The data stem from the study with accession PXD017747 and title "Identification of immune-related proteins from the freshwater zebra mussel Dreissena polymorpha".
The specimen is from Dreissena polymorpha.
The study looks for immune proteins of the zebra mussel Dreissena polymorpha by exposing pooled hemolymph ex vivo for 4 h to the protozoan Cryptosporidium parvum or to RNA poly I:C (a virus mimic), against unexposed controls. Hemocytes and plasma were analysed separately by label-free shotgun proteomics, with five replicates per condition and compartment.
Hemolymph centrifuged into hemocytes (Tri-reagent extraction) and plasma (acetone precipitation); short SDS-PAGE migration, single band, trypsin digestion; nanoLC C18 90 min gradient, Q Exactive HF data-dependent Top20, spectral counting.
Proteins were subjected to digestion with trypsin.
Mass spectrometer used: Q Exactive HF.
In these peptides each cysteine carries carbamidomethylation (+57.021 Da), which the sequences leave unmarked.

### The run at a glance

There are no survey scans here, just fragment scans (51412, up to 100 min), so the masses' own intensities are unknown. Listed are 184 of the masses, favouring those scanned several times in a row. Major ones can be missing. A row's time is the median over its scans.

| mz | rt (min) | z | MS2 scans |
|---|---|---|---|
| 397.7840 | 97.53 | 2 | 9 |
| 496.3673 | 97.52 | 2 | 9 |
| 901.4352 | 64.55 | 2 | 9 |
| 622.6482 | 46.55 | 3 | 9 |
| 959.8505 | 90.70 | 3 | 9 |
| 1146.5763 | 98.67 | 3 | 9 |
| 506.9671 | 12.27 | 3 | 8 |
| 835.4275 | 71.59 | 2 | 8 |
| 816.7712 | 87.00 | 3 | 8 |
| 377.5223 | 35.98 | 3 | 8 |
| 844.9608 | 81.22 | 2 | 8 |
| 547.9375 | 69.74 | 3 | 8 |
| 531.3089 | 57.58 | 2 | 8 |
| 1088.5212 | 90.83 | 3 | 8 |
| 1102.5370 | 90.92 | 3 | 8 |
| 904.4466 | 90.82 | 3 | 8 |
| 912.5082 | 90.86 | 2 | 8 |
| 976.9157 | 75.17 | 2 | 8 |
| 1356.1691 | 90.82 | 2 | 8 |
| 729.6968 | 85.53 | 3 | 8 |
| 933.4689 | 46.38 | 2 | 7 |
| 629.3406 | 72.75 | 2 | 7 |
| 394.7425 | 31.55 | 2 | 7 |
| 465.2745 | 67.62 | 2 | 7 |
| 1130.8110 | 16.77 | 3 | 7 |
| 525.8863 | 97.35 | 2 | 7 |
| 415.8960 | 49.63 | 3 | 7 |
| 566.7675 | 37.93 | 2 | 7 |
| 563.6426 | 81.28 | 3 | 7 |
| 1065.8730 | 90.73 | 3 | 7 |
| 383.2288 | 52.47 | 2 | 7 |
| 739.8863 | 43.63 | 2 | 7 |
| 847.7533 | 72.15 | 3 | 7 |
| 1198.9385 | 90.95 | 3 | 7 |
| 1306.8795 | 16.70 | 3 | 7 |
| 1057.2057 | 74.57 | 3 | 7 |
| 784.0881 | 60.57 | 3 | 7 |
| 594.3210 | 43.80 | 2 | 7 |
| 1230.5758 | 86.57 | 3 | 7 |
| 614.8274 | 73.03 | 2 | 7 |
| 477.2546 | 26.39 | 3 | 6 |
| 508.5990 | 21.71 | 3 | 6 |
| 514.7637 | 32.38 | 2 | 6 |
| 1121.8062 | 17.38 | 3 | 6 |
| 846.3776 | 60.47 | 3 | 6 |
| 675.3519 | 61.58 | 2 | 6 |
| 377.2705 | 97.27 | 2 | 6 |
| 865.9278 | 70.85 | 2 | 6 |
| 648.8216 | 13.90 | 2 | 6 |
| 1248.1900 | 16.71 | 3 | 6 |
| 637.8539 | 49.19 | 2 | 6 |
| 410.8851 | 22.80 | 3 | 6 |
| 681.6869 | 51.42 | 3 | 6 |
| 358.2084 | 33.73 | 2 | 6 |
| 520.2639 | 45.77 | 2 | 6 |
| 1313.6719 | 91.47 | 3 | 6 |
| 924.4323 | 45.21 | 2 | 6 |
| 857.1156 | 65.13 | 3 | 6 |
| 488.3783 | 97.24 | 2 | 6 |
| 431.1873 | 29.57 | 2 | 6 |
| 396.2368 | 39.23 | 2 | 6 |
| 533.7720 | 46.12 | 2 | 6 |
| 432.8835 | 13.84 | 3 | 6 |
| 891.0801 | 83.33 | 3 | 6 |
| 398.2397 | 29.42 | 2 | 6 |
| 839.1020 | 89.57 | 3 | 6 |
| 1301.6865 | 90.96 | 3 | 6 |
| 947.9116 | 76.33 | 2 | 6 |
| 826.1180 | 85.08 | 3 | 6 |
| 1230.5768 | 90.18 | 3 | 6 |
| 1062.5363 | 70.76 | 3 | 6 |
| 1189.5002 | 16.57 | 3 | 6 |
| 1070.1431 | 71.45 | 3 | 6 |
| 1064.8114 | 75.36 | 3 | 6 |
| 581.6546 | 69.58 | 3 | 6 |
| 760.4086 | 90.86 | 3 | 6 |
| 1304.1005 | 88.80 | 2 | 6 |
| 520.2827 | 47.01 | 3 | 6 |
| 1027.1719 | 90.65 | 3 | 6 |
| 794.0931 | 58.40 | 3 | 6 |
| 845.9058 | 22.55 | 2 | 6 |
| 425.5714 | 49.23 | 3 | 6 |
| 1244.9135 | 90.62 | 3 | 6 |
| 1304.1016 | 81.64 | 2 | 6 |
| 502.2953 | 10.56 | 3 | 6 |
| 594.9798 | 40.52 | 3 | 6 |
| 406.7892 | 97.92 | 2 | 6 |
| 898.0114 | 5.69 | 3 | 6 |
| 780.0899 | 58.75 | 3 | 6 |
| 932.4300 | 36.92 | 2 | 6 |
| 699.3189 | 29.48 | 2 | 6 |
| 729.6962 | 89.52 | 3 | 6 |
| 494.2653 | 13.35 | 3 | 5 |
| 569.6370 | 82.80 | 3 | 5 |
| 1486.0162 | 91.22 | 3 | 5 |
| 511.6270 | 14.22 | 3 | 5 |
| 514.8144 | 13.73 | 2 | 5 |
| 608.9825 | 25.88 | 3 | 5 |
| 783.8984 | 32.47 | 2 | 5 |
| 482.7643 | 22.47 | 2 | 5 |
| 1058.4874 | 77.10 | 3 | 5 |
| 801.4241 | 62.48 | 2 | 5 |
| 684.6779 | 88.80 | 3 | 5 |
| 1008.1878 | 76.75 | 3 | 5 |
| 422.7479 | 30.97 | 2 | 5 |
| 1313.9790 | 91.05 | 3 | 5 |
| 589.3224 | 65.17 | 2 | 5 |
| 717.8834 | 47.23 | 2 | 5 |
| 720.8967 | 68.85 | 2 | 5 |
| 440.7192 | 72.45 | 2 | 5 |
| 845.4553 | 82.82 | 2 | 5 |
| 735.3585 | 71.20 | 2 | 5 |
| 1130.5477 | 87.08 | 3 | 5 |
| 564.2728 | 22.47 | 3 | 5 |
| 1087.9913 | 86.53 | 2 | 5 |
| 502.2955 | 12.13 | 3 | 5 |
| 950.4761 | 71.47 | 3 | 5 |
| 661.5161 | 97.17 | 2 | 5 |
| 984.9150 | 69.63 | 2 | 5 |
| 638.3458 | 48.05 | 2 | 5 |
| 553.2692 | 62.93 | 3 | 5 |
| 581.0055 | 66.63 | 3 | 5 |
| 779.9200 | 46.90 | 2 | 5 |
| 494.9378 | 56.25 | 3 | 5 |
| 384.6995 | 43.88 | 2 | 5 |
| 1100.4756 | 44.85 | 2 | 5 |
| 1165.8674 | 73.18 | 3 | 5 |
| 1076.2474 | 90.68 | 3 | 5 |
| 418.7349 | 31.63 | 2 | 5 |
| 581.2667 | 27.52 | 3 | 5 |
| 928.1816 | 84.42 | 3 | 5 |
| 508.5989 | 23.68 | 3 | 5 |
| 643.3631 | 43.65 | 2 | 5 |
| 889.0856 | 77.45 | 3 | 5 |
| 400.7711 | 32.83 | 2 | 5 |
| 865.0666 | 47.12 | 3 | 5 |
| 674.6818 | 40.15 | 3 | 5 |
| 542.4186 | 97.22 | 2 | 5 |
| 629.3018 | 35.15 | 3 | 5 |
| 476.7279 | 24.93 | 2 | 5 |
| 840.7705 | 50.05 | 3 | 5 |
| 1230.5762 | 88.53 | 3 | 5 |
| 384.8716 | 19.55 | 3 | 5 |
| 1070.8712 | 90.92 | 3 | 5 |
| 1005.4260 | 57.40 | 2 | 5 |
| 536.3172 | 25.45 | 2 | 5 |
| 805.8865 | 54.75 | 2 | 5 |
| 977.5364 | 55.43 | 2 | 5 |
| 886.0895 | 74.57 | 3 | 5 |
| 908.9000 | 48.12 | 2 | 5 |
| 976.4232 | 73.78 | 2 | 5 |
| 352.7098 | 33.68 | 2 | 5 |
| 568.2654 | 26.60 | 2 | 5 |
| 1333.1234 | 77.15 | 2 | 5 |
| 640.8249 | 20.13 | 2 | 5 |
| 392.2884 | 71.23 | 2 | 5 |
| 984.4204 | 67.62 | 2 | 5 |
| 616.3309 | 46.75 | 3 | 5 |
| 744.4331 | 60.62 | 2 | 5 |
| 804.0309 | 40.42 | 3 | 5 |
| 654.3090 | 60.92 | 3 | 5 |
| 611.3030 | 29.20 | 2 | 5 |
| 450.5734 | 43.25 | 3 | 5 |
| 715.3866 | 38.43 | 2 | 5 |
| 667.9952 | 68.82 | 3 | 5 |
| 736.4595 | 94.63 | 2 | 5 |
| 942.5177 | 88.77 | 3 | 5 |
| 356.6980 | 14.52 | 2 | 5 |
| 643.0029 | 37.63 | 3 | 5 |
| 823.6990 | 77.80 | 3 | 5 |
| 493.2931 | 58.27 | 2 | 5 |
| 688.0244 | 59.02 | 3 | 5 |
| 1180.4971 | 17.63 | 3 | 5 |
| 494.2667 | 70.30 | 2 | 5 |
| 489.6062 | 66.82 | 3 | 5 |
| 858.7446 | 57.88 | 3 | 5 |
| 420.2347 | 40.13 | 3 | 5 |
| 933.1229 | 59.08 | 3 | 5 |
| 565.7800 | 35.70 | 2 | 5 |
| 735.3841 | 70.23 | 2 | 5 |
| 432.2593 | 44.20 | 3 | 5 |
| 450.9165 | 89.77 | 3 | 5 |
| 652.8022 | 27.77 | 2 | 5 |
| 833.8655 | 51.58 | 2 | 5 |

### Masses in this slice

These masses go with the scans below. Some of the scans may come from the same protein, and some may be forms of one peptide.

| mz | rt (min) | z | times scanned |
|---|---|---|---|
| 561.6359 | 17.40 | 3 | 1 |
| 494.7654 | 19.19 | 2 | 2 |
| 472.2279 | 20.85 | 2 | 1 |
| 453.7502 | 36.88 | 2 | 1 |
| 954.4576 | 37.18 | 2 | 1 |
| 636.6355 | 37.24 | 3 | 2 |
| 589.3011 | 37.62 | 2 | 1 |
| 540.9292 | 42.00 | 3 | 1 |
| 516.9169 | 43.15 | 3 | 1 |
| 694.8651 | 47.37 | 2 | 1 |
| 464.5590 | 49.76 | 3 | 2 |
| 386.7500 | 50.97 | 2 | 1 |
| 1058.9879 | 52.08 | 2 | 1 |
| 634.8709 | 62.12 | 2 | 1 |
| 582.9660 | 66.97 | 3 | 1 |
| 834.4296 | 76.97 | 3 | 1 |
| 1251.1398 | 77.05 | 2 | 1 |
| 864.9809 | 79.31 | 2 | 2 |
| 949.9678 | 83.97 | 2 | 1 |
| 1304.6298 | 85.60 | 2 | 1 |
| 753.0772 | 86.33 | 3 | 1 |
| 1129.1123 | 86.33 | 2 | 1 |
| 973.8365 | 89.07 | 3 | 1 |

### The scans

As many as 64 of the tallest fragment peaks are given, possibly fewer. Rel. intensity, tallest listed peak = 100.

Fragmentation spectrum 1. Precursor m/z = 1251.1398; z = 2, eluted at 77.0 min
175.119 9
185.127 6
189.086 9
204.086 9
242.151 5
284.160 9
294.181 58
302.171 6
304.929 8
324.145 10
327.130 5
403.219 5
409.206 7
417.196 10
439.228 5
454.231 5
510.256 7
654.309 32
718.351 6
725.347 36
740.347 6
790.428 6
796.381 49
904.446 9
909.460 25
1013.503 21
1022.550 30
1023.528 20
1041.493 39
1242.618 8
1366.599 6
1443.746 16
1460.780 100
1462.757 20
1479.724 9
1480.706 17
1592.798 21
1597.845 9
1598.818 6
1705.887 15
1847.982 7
Rank 1: STITSLDWHPNNILIAAGSTDFK
Confidence: 99%
Other possibilities: n/a
Annotation:
ion	m/z
y2	294.181
y3	409.206
y4	510.256
y6	654.309
y7	725.347
y8	796.381
y9	909.460
y10	1022.550
y14	1460.780
y15	1597.845
b2	189.086
b3	302.171
b4	403.219
b7	718.351
b8	904.446
b9	1041.493
b13	1479.724
b14	1592.798
b15	1705.887
b17	1847.982
y14-NH3	1443.746
y15-H2O²⁺	790.428
b3-H2O	284.160
a9	1013.503
prec-NH3²⁺	1242.618
int. IA	185.127
int. WH	324.145
int. TSLD	417.196
int. PNNI	439.228

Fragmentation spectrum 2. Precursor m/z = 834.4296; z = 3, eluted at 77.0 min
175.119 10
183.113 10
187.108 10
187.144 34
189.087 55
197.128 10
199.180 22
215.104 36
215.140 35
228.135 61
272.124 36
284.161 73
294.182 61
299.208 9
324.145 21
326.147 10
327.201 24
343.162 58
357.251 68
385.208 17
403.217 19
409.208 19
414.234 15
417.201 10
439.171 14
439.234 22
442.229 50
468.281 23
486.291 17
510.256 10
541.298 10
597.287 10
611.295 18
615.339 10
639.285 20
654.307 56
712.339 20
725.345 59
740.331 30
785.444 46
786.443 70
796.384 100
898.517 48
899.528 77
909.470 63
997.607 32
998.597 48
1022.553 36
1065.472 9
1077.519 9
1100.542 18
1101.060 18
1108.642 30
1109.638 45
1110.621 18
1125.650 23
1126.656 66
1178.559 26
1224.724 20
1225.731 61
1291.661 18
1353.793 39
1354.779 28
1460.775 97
Same neutral mass as scan 1, in a different charge state and at about the same time. Recurring here: that scan's y3, y4, y6, y7, y8, y9, y10 and y14.
Rank 1: STITSLDWHPNNILIAAGSTDFK
Confidence: 99%
Other possibilities: n/a
Annotation:
ion	m/z
y2	294.182
y3	409.208
y4	510.256
y5	597.287
y6	654.307
y7	725.345
y8	796.384
y9	909.470
y10	1022.553
y14	1460.775
b2	189.087
b4	403.217
b3-H2O	284.161
b4-H2O	385.208
int. PNN	326.147
int. TSLD	417.201
int. DWH	439.171
Likely co-fragmented peptide: VDVGAVQVLGLEEPIK [z=2] - b2 215.104, y3 357.251, b5 442.229, y4 486.291, b6 541.298, y5 615.339, y7 785.444, y10 1125.650, y11 1224.724

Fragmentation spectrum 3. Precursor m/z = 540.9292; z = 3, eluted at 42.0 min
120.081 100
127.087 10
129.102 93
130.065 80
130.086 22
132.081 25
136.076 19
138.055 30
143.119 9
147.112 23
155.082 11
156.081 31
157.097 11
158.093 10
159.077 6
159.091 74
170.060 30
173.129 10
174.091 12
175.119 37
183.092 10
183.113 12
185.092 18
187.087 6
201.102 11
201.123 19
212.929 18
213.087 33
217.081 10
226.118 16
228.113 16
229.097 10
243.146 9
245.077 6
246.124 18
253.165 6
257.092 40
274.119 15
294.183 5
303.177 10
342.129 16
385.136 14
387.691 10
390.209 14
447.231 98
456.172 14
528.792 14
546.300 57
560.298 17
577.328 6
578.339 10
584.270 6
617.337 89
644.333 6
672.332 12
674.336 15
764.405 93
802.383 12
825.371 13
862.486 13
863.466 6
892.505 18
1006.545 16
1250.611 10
Rank 1: WSPDENKFAVGSGAR
Confidence: 99%
Other possibilities: n/a
Annotation:
ion	m/z
y1	175.119
y3	303.177
y4	390.209
y5	447.231
y6	546.300
y7	617.337
y8	764.405
y9	892.505
y10	1006.545
y12	1250.611
y13²⁺	674.336
b2	274.119
y1-NH3	158.093
a2	246.124
int. VG-CO	129.102
int. VG	157.097
int. SP	185.092
int. PD	213.087
int. DE-CO	217.081
int. NK	243.146
int. DE	245.077
int. PDE	342.129
int. PDEN	456.172
int. PDENK	584.270
immonium F	120.081
immonium W	159.091

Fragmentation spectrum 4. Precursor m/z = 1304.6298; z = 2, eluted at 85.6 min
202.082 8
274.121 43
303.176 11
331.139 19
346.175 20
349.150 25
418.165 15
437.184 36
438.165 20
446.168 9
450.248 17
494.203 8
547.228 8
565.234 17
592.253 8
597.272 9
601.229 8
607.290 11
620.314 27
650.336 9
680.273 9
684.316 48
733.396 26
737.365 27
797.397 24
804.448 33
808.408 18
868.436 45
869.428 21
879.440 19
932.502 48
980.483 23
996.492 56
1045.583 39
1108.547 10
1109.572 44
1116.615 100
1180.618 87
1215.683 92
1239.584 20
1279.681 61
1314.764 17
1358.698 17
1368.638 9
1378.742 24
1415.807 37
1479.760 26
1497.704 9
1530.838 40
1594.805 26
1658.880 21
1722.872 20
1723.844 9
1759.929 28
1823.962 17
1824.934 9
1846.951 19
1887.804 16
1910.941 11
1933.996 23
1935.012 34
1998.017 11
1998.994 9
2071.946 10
Rank 1: no confident match

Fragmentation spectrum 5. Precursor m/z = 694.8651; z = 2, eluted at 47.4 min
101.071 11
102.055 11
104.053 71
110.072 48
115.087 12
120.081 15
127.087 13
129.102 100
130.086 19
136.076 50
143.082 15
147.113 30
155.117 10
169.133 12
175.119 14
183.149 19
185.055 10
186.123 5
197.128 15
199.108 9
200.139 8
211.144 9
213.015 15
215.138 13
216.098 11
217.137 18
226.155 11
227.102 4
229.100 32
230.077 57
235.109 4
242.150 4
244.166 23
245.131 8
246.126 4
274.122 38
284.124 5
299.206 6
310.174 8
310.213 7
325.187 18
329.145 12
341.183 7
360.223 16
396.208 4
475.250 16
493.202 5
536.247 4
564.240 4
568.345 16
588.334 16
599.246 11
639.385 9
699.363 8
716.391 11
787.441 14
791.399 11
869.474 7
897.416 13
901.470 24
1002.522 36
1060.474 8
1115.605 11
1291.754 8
Rank 1: AAMLTNAQLDNVK
Confidence: 99%
Other possibilities: n/a
Annotation:
ion	m/z
y1	147.113
y3	360.223
y4	475.250
y5	588.334
y6	716.391
y7	787.441
y8	901.470
y9	1002.522
y10	1115.605
b2	143.082
b3	274.122
y1-H2O	129.102
y1-NH3	130.086
y6-NH3	699.363
a2	115.087
a3	246.126
int. DNV	329.145
immonium Q	101.071
immonium M	104.053

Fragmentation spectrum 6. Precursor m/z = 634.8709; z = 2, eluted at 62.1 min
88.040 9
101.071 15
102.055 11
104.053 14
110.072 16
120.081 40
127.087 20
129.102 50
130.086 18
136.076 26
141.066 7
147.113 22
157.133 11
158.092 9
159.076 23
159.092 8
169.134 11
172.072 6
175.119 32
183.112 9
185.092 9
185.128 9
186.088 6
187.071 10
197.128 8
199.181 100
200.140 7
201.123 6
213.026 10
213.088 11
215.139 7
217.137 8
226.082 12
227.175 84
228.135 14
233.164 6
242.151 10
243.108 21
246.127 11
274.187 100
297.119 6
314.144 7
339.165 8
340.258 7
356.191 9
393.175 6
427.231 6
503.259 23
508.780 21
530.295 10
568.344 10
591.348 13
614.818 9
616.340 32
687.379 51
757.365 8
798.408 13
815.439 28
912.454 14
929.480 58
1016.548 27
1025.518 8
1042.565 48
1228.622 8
Rank 1: LLLNQAINDVR
Confidence: 99%
Other possibilities: n/a
Annotation:
ion	m/z
y1	175.119
y2	274.187
y4	503.259
y5	616.340
y6	687.379
y7	815.439
y8	929.480
y9	1042.565
b2	227.175
b3	340.258
y1-NH3	158.092
y7-NH3	798.408
y8-NH3	912.454
a2	199.181
int. AI-CO	157.133
int. AI	185.128
int. LN-CO	200.140
int. LN	228.135
int. NQ	243.108
int. NQA	314.144
int. LNQ	356.191
int. LNQA	427.231
immonium D	88.040
immonium Q	101.071

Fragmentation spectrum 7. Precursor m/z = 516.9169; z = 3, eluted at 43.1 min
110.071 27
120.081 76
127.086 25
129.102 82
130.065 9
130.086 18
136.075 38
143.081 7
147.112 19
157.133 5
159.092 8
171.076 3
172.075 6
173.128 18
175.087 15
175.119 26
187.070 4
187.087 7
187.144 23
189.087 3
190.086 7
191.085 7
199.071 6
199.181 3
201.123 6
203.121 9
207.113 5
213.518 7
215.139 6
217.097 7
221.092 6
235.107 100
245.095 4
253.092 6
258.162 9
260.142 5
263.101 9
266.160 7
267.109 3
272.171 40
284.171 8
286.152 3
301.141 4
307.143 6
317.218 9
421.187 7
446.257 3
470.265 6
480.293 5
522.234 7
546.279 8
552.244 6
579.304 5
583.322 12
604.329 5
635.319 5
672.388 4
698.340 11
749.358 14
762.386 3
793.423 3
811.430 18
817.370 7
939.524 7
Rank 1: DFESMKLDHEGLK
Confidence: 99%
Other possibilities: n/a
Annotation:
ion	m/z
y1	147.112
y3	317.218
y4	446.257
y5	583.322
y6	698.340
y7	811.430
y8	939.524
y8²⁺	470.265
y10²⁺	579.304
b2	263.101
b9²⁺	552.244
y1-H2O	129.102
y1-NH3	130.086
y7-H2O	793.423
b2-H2O	245.095
a2	235.107
int. EG	187.070
int. DH	253.092
int. MK	260.142
int. HE	267.109
immonium H	110.071
immonium F	120.081

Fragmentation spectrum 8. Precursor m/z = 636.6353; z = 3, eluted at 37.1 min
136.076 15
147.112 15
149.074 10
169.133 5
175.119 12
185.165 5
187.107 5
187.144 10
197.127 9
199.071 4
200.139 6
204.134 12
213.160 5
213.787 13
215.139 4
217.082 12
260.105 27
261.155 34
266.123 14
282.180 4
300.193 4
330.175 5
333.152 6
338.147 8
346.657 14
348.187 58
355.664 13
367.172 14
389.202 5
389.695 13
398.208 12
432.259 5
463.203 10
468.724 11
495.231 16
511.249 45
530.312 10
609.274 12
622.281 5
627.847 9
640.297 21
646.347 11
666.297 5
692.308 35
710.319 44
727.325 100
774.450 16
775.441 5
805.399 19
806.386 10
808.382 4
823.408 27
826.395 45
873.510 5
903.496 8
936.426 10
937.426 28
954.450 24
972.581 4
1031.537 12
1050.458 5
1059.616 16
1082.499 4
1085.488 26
Rank 1: TQHQNTIMQVSEYSGGK
Confidence: 99%
Other possibilities: n/a
Annotation:
ion	m/z
y1	147.112
y2	204.134
y3	261.155
y4	348.187
y5	511.249
y6	640.297
y7	727.325
y8	826.395
y10	1085.488
b3	367.172
b4	495.231
b5	609.274
b6	710.319
b6²⁺	355.664
b7	823.408
b8	954.450
b9	1082.499
y2-NH3	187.107
y4-H2O	330.175
y6-H2O	622.281
y8-H2O	808.382
b6-H2O	692.308
b6-H2O²⁺	346.657
b7-H2O	805.399
b7-NH3	806.386
b8-H2O	936.426
b8-NH3	937.426
b8-H2O²⁺	468.724
int. TI-CO	187.144
int. TI-H2O	197.127
int. SE-H2O	199.071
int. TI	215.139
int. SE	217.082
int. MQ	260.105
int. QH	266.123
immonium Y	136.076

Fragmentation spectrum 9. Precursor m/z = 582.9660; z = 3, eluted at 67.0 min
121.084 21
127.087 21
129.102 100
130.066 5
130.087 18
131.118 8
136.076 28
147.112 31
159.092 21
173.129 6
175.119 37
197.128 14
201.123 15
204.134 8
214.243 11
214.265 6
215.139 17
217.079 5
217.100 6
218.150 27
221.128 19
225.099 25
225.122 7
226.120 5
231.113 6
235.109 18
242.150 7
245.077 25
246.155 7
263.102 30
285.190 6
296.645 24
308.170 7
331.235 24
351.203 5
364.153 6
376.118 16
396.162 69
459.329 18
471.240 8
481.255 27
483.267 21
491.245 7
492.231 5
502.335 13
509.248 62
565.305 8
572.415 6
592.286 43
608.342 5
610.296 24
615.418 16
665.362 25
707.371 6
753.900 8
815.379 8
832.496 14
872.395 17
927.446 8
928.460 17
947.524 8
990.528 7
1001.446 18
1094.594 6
Rank 1: HSGNITFDEMIK[Carbamyl]IAK
Confidence: 90%
Other possibilities: n/a
Annotation:
ion	m/z
y1	147.112
y2	218.150
y3	331.235
y4	502.335
y5	615.418
y8	990.528
b2	225.099
b4	396.162
b5	509.248
b6	610.296
b8	872.395
b9	1001.446
y1-H2O	129.102
y1-NH3	130.087
y2-NH3	201.123
b5-H2O	491.245
b6-H2O	592.286
b6-H2O²⁺	296.645
a5	481.255
int. TFD	364.153
int. DEM	376.118

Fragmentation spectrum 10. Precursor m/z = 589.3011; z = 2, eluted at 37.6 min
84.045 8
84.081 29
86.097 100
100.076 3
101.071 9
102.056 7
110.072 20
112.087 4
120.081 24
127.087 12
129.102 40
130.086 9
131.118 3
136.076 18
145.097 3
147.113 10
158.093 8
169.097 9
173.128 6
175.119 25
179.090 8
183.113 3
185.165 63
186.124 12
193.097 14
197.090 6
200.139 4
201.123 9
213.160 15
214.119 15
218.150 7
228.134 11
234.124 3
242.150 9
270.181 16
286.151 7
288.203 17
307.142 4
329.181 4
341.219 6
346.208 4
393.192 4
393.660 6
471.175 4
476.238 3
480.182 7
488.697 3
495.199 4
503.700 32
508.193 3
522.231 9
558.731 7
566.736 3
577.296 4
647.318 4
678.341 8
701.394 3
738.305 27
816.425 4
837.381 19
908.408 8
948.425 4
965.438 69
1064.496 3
Rank 1: IVGAVSEEMSR
Confidence: 90%
Other possibilities: n/a
Annotation:
ion	m/z
y1	175.119
y3	393.192
y4	522.231
y6	738.305
y7	837.381
y8	908.408
y9	965.438
y10	1064.496
b2	213.160
b3	270.181
b4	341.219
y1-NH3	158.093
a2	185.165
int. VGA	228.134
immonium E-H2O	84.045
immonium L/I	86.097
immonium E	102.056
immonium R-NH3	112.087

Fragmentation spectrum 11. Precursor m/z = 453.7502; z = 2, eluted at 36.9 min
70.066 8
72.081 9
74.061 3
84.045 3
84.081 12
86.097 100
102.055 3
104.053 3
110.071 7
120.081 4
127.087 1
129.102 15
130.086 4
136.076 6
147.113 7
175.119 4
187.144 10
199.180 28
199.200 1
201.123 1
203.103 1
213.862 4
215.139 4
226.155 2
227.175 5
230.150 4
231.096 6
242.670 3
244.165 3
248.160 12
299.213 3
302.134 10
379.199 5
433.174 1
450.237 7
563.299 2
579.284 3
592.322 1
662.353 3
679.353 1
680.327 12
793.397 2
Rank 1: LLTEAMTK
Confidence: 99%
Other possibilities: n/a
Annotation:
ion	m/z
y1	147.113
y2	248.160
y3	379.199
y4	450.237
y5	579.284
y6	680.327
b2	227.175
y1-H2O	129.102
y1-NH3	130.086
y2-H2O	230.150
a2	199.180
int. LT-CO	187.144
int. TE-CO	203.103
int. LT	215.139
int. TE	231.096
int. TEA	302.134
int. TEAM	433.174
immonium T	74.061
immonium E-H2O	84.045
immonium K-NH3	84.081
immonium L/I	86.097
immonium E	102.055
immonium M	104.053

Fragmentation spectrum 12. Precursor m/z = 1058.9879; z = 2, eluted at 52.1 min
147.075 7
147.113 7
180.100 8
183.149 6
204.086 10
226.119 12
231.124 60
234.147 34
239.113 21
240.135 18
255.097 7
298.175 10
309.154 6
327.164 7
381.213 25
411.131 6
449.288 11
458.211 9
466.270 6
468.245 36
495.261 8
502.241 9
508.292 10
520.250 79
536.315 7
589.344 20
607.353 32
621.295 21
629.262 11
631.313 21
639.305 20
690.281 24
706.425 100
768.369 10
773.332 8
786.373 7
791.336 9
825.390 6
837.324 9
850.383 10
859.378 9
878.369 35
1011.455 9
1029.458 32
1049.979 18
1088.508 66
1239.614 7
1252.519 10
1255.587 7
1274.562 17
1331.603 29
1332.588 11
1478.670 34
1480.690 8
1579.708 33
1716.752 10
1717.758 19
Rank 1: [Acetyl]-TEKHTFGGEPISCYSFSK
Confidence: 99%
Other possibilities: n/a
Annotation:
ion	m/z
y1	147.113
y2	234.147
y3	381.213
y4	468.245
y5	631.313
y6	791.336
y7	878.369
y9	1088.508
y11	1274.562
y12	1331.603
y13	1478.670
y14	1579.708
y15	1716.752
b5	639.305
b6	786.373
b9	1029.458
b11	1239.614
y6-H2O	773.332
y15-NH3²⁺	850.383
b2-H2O	255.097
b4-H2O	520.250
b5-H2O	621.295
b6-H2O	768.369
b7-H2O	825.390
b9-H2O	1011.455
prec-H2O²⁺	1049.979
int. HT	239.113
int. PIS	298.175
int. SCY	411.131
y15 iso1	1717.758

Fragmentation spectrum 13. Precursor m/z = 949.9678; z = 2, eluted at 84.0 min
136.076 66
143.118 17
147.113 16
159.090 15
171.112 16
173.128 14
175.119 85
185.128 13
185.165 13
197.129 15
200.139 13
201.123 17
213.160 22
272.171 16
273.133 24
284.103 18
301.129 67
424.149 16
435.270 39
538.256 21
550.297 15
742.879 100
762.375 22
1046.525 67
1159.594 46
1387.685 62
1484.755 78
Rank 1: NWNPPMLGNLPDDFLR
Confidence: 99%
Other possibilities: n/a
Annotation:
ion	m/z
y1	175.119
y3	435.270
y4	550.297
y6	762.375
y9	1046.525
y13	1484.755
y13²⁺	742.879
b2	301.129
b2-NH3	284.103
a2	273.133
int. LG-CO	143.118
int. LG	171.112
immonium W	159.090

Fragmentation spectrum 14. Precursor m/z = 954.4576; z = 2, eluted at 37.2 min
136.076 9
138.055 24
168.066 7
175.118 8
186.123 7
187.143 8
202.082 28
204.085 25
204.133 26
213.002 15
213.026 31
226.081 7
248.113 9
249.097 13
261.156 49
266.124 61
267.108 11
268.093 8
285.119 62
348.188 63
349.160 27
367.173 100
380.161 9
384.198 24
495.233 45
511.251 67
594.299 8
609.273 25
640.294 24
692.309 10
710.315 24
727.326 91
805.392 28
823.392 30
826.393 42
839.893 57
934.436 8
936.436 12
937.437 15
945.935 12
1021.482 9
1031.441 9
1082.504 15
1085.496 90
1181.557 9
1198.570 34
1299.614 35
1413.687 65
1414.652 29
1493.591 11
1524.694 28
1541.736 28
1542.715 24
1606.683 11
Same neutral mass as scan 8, at another charge and at about the same time. Recurring here: that scan's y2, y3, y4, y5, y6, y7, y8 and y10.
Rank 1: TQHQNTIMQVSEYSGGK
Confidence: 90%
Other possibilities: n/a
Annotation:
ion	m/z
y2	204.133
y3	261.156
y4	348.188
y5	511.251
y6	640.294
y7	727.326
y8	826.393
y10	1085.496
y11	1198.570
y12	1299.614
y13	1413.687
y14	1541.736
y15²⁺	839.893
b3	367.173
b4	495.233
b5	609.273
b6	710.315
b7	823.392
b9	1082.504
b10	1181.557
y2-H2O	186.123
y14-NH3	1524.694
b3-H2O	349.160
b6-H2O	692.309
b7-H2O	805.392
b8-H2O	936.436
b8-NH3	937.437
b13-H2O	1542.715
prec-NH3²⁺	945.935
int. SGG	202.082
int. QH	266.124
immonium Y	136.076

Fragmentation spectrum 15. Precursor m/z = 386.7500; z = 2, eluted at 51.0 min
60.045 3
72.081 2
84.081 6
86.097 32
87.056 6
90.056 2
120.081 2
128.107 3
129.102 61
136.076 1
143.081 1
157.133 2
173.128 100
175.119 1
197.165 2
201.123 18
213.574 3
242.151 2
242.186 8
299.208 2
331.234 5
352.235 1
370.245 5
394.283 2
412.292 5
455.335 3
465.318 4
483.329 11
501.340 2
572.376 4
Rank 1: SLAGLKIA
Confidence: 99%
Other possibilities: n/a
Annotation:
ion	m/z
y1	90.056
y3	331.234
y5	501.340
y6	572.376
b2	201.123
a1	60.045
a2	173.128
int. LAG	242.151
int. LK	242.186
int. GLK	299.208
int. AGLK	370.245
int. GLKI	412.292
immonium K-NH3	84.081
immonium L/I	86.097

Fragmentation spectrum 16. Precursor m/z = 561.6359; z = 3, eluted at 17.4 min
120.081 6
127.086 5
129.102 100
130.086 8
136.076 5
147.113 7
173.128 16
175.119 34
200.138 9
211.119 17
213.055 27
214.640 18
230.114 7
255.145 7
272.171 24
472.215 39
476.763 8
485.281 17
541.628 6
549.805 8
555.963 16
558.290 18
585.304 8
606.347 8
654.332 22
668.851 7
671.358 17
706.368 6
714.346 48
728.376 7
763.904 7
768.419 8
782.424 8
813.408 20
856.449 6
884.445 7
Rank 1: AREDIEVAKNERPR
Confidence: 99%
Other possibilities: n/a
Annotation:
ion	m/z
y1	175.119
y2	272.171
y3²⁺	214.640
y5	671.358
y8²⁺	485.281
y9²⁺	549.805
y10²⁺	606.347
y12²⁺	728.376
b4	472.215
b5	585.304
b6	714.346
b7	813.408
b8	884.445
b12²⁺	706.368
y2-NH3	255.145
y5-NH3	654.332
y6-NH3	782.424
b2-NH3	211.119
a8	856.449
prec-NH3³⁺	555.963
int. AK	200.138

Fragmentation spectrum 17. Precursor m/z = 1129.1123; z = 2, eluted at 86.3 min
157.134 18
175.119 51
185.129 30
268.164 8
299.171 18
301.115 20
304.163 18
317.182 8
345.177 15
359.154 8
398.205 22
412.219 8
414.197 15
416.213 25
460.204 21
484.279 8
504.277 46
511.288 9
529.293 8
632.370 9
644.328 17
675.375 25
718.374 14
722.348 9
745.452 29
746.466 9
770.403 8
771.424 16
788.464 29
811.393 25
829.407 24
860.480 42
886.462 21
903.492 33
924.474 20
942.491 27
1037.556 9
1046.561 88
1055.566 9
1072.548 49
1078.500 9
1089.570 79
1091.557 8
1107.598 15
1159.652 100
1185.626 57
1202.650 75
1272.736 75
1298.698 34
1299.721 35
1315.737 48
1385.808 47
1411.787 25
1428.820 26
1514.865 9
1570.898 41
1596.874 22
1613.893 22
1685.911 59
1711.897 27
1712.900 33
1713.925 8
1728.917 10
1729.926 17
Rank 1: IATSGVDGQLIIWDIK[Carbamyl]SLER
Confidence: 85%
Other possibilities: another sequence or form (confidence 15%)
Annotation:
ion	m/z
y1	175.119
y2	304.163
y4	504.277
y5	675.375
y6	788.464
y7	903.492
y8	1089.570
y9	1202.650
y10	1315.737
y11	1428.820
y13	1613.893
y14	1728.917
b2	185.129
b6	529.293
b7	644.328
b9	829.407
b10	942.491
b11	1055.566
y7-NH3	886.462
y8-NH3	1072.548
y9-NH3	1185.626
y10-NH3	1298.698
y11-NH3	1411.787
y13-NH3	1596.874
y14-NH3	1711.897
b3-H2O	268.164
b5-H2O	412.219
b6-H2O	511.288
b9-H2O	811.393
b10-H2O	924.474
b11-H2O	1037.556
a2	157.134
int. GQL	299.171
int. DGQ	301.115
int. TSGV	345.177
int. SGVD	359.154
int. DGQL	414.197
y14-NH3 iso1	1712.900
y14 iso1	1729.926

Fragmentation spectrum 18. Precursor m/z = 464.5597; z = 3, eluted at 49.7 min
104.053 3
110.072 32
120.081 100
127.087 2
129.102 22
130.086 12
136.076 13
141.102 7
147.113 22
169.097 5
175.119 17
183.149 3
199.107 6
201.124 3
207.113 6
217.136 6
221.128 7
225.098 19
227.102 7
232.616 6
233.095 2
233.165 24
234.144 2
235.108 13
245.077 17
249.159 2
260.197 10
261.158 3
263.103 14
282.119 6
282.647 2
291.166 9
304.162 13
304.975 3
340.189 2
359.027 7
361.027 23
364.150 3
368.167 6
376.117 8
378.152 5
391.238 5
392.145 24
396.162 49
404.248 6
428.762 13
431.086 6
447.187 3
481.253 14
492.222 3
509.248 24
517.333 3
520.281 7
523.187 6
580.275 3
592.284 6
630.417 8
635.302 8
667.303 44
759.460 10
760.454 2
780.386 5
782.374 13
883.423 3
Compared with scan 9, this peptide measures about 355.22 Da lighter. The peaks in common include scan 9's b2, b4, b5 and y1. Moved by the same mass: scan 9's y5 to 260.197 (y2 here), y8 to 635.302 (y5 here).
Rank 1: HSGNITFDEMIK
Confidence: 99%
Other possibilities: n/a
Annotation:
ion	m/z
y1	147.113
y2	260.197
y3	391.238
y4	520.281
y5	635.302
y6	782.374
y7	883.423
b2	225.098
b3	282.119
b4	396.162
b5	509.248
y1-H2O	129.102
y1-NH3	130.086
b4-H2O	378.152
b5-NH3	492.222
b6-H2O	592.284
a4	368.167
a5	481.253
int. FD-CO	235.108
int. DE	245.077
int. FD	263.103
int. TFD	364.150
int. DEM	376.117
int. FDE	392.145
int. FDEM	523.187
immonium M	104.053
immonium H	110.072
immonium F	120.081

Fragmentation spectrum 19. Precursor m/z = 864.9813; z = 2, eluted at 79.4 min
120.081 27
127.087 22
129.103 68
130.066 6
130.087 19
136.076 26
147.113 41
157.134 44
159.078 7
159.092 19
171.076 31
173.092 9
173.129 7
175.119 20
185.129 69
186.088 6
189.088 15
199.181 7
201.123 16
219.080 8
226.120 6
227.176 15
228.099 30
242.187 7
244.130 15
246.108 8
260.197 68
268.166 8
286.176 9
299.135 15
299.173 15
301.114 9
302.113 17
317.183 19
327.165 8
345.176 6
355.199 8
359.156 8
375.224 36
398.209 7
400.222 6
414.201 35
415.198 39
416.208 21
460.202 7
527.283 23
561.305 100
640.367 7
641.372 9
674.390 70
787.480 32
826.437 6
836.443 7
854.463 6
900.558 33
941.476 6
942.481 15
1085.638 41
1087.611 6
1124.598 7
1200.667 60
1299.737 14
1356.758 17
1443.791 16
Against scan 17, the neutral mass is about 528.26 Da lighter. Recurring here: that scan's b2. Shifted by that mass: that scan's y5 to 147.113 (y1 here), y6 to 260.197 (y2 here), y7 to 375.224 (y3 here), y8 to 561.305 (y4 here), y9 to 674.390 (y5 here).
Rank 1: IATSGVDGQLIIWDIK
Confidence: 99%
Other possibilities: n/a
Annotation:
ion	m/z
y1	147.113
y2	260.197
y3	375.224
y4	561.305
y5	674.390
y6	787.480
y7	900.558
y9	1085.638
y10	1200.667
y11	1299.737
y12	1356.758
y13	1443.791
b2	185.129
b3	286.176
y1-H2O	129.103
y1-NH3	130.087
y2-H2O	242.187
y11-H2O²⁺	641.372
b3-H2O	268.166
b4-H2O	355.199
a2	157.134
int. TS-H2O	171.076
int. AT	173.092
int. GQ	186.088
int. TS	189.088
int. LI-CO	199.181
int. SGV-H2O	226.120
int. LI	227.176
int. TSG-H2O	228.099
int. SGV	244.130
int. TSG	246.108
int. GQL	299.173
int. DGQ	301.114
int. WD	302.113
int. TSGV	345.176
int. SGVD	359.156
int. DGQL	414.201
int. IWD	415.198
immonium W	159.092

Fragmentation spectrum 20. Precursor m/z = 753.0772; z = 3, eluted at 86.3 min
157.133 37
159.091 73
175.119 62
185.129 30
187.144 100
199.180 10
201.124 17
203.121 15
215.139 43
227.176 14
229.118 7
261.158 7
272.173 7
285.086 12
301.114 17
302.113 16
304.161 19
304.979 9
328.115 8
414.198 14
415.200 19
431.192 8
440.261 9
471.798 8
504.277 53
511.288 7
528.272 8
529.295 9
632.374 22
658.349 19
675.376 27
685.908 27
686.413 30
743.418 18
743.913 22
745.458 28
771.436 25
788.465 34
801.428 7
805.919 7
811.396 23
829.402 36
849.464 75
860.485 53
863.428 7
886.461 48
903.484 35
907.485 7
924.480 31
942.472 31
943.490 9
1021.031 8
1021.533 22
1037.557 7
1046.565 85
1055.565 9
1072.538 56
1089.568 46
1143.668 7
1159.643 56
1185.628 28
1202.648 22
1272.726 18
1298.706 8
The same neutral mass as scan 17, at another charge and at about the same time. Recurring here: that scan's y1, y2, y4, y5, y6, y7, y8 and y9.
Rank 1: IATSGVDGQLIIWDIK[Carbamyl]SLER
Confidence: 90%
Other possibilities: n/a
Annotation:
ion	m/z
y1	175.119
y2	304.161
y4	504.277
y5	675.376
y6	788.465
y7	903.484
y8	1089.568
y9	1202.648
b2	185.129
b6	529.295
b9	829.402
b10	942.472
b11	1055.565
y5-NH3	658.349
y6-NH3	771.436
y7-NH3	886.461
y8-NH3	1072.538
y9-NH3	1185.628
y10-NH3	1298.706
b6-H2O	511.288
b9-H2O	811.396
b10-H2O	924.480
b11-H2O	1037.557
a2	157.133
int. LI-CO	199.180
int. SL	201.124
int. LI	227.176
int. DI	229.118
int. DGQ	301.114
int. WD	302.113
int. DGQL	414.198
immonium W	159.091

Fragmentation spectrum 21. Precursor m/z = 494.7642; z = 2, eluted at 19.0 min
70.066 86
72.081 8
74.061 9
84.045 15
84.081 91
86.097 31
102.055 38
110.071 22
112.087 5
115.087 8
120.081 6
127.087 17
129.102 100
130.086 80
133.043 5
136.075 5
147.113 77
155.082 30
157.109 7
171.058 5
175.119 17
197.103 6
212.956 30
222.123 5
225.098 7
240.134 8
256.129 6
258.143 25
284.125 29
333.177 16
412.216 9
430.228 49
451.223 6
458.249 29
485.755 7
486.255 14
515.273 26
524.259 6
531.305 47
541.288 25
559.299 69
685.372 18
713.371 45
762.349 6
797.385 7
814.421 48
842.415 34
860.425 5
Rank 1: RGPFTPGEK
Confidence: 99%
Other possibilities: n/a
Annotation:
ion	m/z
y1	147.113
y3	333.177
y4	430.228
b4	458.249
b5	559.299
b7	713.371
b8	842.415
y1-H2O	129.102
y1-NH3	130.086
y2-H2O	258.143
y4-H2O	412.216
b2-NH3	197.103
b5-H2O	541.288
a5	531.305
a8	814.421
prec-H2O²⁺	485.755
prec-NH3²⁺	486.255
int. GP-CO	127.087
int. GP	155.082
int. TPG	256.129
int. PGE	284.125
immonium P	70.066
immonium T	74.061
immonium E-H2O	84.045
immonium K-NH3	84.081
immonium E	102.055
immonium R-NH3	112.087
immonium F	120.081

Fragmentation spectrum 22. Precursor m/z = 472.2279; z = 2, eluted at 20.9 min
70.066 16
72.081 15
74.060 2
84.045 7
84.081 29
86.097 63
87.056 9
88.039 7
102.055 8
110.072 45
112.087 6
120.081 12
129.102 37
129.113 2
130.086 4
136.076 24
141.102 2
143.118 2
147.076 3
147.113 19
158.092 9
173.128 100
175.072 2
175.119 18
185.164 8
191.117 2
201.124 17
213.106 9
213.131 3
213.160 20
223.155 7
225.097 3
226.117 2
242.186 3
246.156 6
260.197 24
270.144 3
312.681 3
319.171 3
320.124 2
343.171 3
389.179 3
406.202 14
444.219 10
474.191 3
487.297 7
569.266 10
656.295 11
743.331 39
Rank 1: SLSSYSGSR
Confidence: 99%
Other possibilities: n/a
Annotation:
ion	m/z
y1	175.119
y3	319.171
y4	406.202
y5	569.266
y6	656.295
y7	743.331
b2	201.124
y1-NH3	158.092
y4-NH3	389.179
b3-H2O	270.144
a2	173.128
int. SS-CO	147.076
int. SS	175.072
immonium L/I	86.097
immonium R-NH3	112.087
immonium R	129.113
immonium Y	136.076

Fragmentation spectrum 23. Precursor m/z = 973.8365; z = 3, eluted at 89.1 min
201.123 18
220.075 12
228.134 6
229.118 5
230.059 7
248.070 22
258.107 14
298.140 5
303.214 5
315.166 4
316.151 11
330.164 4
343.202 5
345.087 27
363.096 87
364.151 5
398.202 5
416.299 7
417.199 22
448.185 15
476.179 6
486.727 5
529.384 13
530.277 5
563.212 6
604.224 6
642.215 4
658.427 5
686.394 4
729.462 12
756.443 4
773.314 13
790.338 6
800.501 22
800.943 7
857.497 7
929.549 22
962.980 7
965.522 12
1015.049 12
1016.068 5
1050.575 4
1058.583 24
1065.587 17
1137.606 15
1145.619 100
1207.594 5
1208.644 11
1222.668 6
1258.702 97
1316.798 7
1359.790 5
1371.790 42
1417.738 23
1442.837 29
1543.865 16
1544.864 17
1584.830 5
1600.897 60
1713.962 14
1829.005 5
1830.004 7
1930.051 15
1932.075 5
Rank 1: CSDLSNLTVTDIGTAIISEEAAELLKR
Confidence: 99%
Other possibilities: n/a
Annotation:
ion	m/z
y2	303.214
y3	416.299
y4	529.384
y5	658.427
y6	729.462
y7	800.501
y8	929.549
y9	1058.583
y10	1145.619
y11	1258.702
y12	1371.790
y12²⁺	686.394
y13	1442.837
y14	1543.865
y15	1600.897
y15²⁺	800.943
y16	1713.962
y16²⁺	857.497
y17	1829.005
y18	1930.051
y18²⁺	965.522
y19²⁺	1015.049
y20²⁺	1065.587
y23²⁺	1222.668
b2	248.070
b3	363.096
b4	476.179
b5	563.212
b7	790.338
b2-H2O	230.059
b3-H2O	345.087
b7-NH3	773.314
a2	220.075
a4	448.185
int. LS	201.123
int. NL	228.134
int. DL	229.118
int. SDL-H2O	298.140
int. LSN	315.166
int. SDL	316.151
int. TDI	330.164
int. TVTD	417.199
y14 iso1	1544.864
y17 iso1	1830.004
Likely co-fragmented peptide: AADFTFDLNPEDFDIASFFGEKAPVR [z=3] - b3 258.107, y9 1050.575, y10 1137.606, y11 1208.644

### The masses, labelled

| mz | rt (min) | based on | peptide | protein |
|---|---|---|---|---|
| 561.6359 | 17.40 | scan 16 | AREDIEVAKNERPR | Band 7 domain-containing protein (A0A9D4JLC7) |
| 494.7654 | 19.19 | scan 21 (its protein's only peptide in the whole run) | RGPFTPGEK | Succinate dehydrogenase [ubiquinone] cytochrome b small subunit (A0A9D4ITK5) (rests on one peptide) |
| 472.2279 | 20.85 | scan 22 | SLSSYSGSR | Leucine-rich repeat flightless-interacting protein 2 (A0A9D4FG58) |
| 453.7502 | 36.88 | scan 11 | LLTEAMTK | Band 7 domain-containing protein (A0A9D4JLC7) |
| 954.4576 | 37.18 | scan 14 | TQHQNTIMQVSEYSGGK | Actin-related protein 2/3 complex subunit (A0A9D4RBN6) |
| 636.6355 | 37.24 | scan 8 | TQHQNTIMQVSEYSGGK | Actin-related protein 2/3 complex subunit (A0A9D4RBN6) |
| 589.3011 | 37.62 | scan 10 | IVGAVSEEMSR | Exocyst complex component 2 (A0A9D4EEP1) |
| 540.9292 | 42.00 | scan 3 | WSPDENKFAVGSGAR | Actin-related protein 2/3 complex subunit (A0A9D4RBN6) |
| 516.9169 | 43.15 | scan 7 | DFESMKLDHEGLK | Leucine-rich repeat flightless-interacting protein 2 (A0A9D4FG58) |
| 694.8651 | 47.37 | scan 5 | AAMLTNAQLDNVK | Leucine-rich repeat flightless-interacting protein 2 (A0A9D4FG58) |
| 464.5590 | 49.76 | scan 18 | HSGNITFDEMIK | Large ribosomal subunit protein uL11 (A0A9D4N733) |
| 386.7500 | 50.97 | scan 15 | SLAGLKIA | Actin-related protein 2/3 complex subunit (A0A9D4RBN6) |
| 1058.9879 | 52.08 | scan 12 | [Acetyl]-TEKHTFGGEPISCYSFSK | Actin-related protein 2/3 complex subunit (A0A9D4RBN6) |
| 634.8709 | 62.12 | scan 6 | LLLNQAINDVR | Exocyst complex component 2 (A0A9D4EEP1) |
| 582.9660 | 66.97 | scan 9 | HSGNITFDEMIK[Carbamyl]IAK | Large ribosomal subunit protein uL11 (A0A9D4N733) |
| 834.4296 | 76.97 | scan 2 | STITSLDWHPNNILIAAGSTDFK | Actin-related protein 2/3 complex subunit (A0A9D4RBN6) |
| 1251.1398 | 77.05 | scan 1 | STITSLDWHPNNILIAAGSTDFK | Actin-related protein 2/3 complex subunit (A0A9D4RBN6) |
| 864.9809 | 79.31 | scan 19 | IATSGVDGQLIIWDIK | Actin-related protein 2/3 complex subunit (A0A9D4RBN6) |
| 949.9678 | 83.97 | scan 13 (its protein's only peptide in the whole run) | NWNPPMLGNLPDDFLR | CUE domain-containing protein (A0A9D4N8V1) (rests on one peptide) |
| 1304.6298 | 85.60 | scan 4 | no label | - |
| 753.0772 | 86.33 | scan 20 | IATSGVDGQLIIWDIK[Carbamyl]SLER | Actin-related protein 2/3 complex subunit (A0A9D4RBN6) |
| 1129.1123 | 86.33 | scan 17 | IATSGVDGQLIIWDIK[Carbamyl]SLER | Actin-related protein 2/3 complex subunit (A0A9D4RBN6) |
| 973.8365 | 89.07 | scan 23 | CSDLSNLTVTDIGTAIISEEAAELLKR | Leucine-rich repeat flightless-interacting protein 2 (A0A9D4FG58) |

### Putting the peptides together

- Scans 1, 2, 3, 8, 12, 14, 15, 17, 19 and 20: 7 peptides of Actin-related protein 2/3 complex subunit (DPMN_024500, A0A9D4RBN6). These scans cover residues 2-19, 105-119, 144-166, 322-338 and 344-371 of its 371 residues.
- Scans 5, 7, 22 and 23: 4 peptides of Leucine-rich repeat flightless-interacting protein 2 (DPMN_149538, A0A9D4FG58). These scans cover residues 46-54, 93-105, 146-158 and 188-214 of its 373 residues.
- Scans 6 and 10: 2 peptides of Exocyst complex component 2 (DPMN_178179, A0A9D4EEP1). These scans cover residues 412-422 and 661-671 of its 753 residues.
- Scans 9 and 18: 2 peptides of Large ribosomal subunit protein uL11 (DPMN_014329, A0A9D4N733). These scans cover residues 100-114 of its 165 residues.
- Scans 11 and 16: 2 peptides of Band 7 domain-containing protein (DPMN_143066, A0A9D4JLC7). These scans cover residues 174-195 of its 285 residues.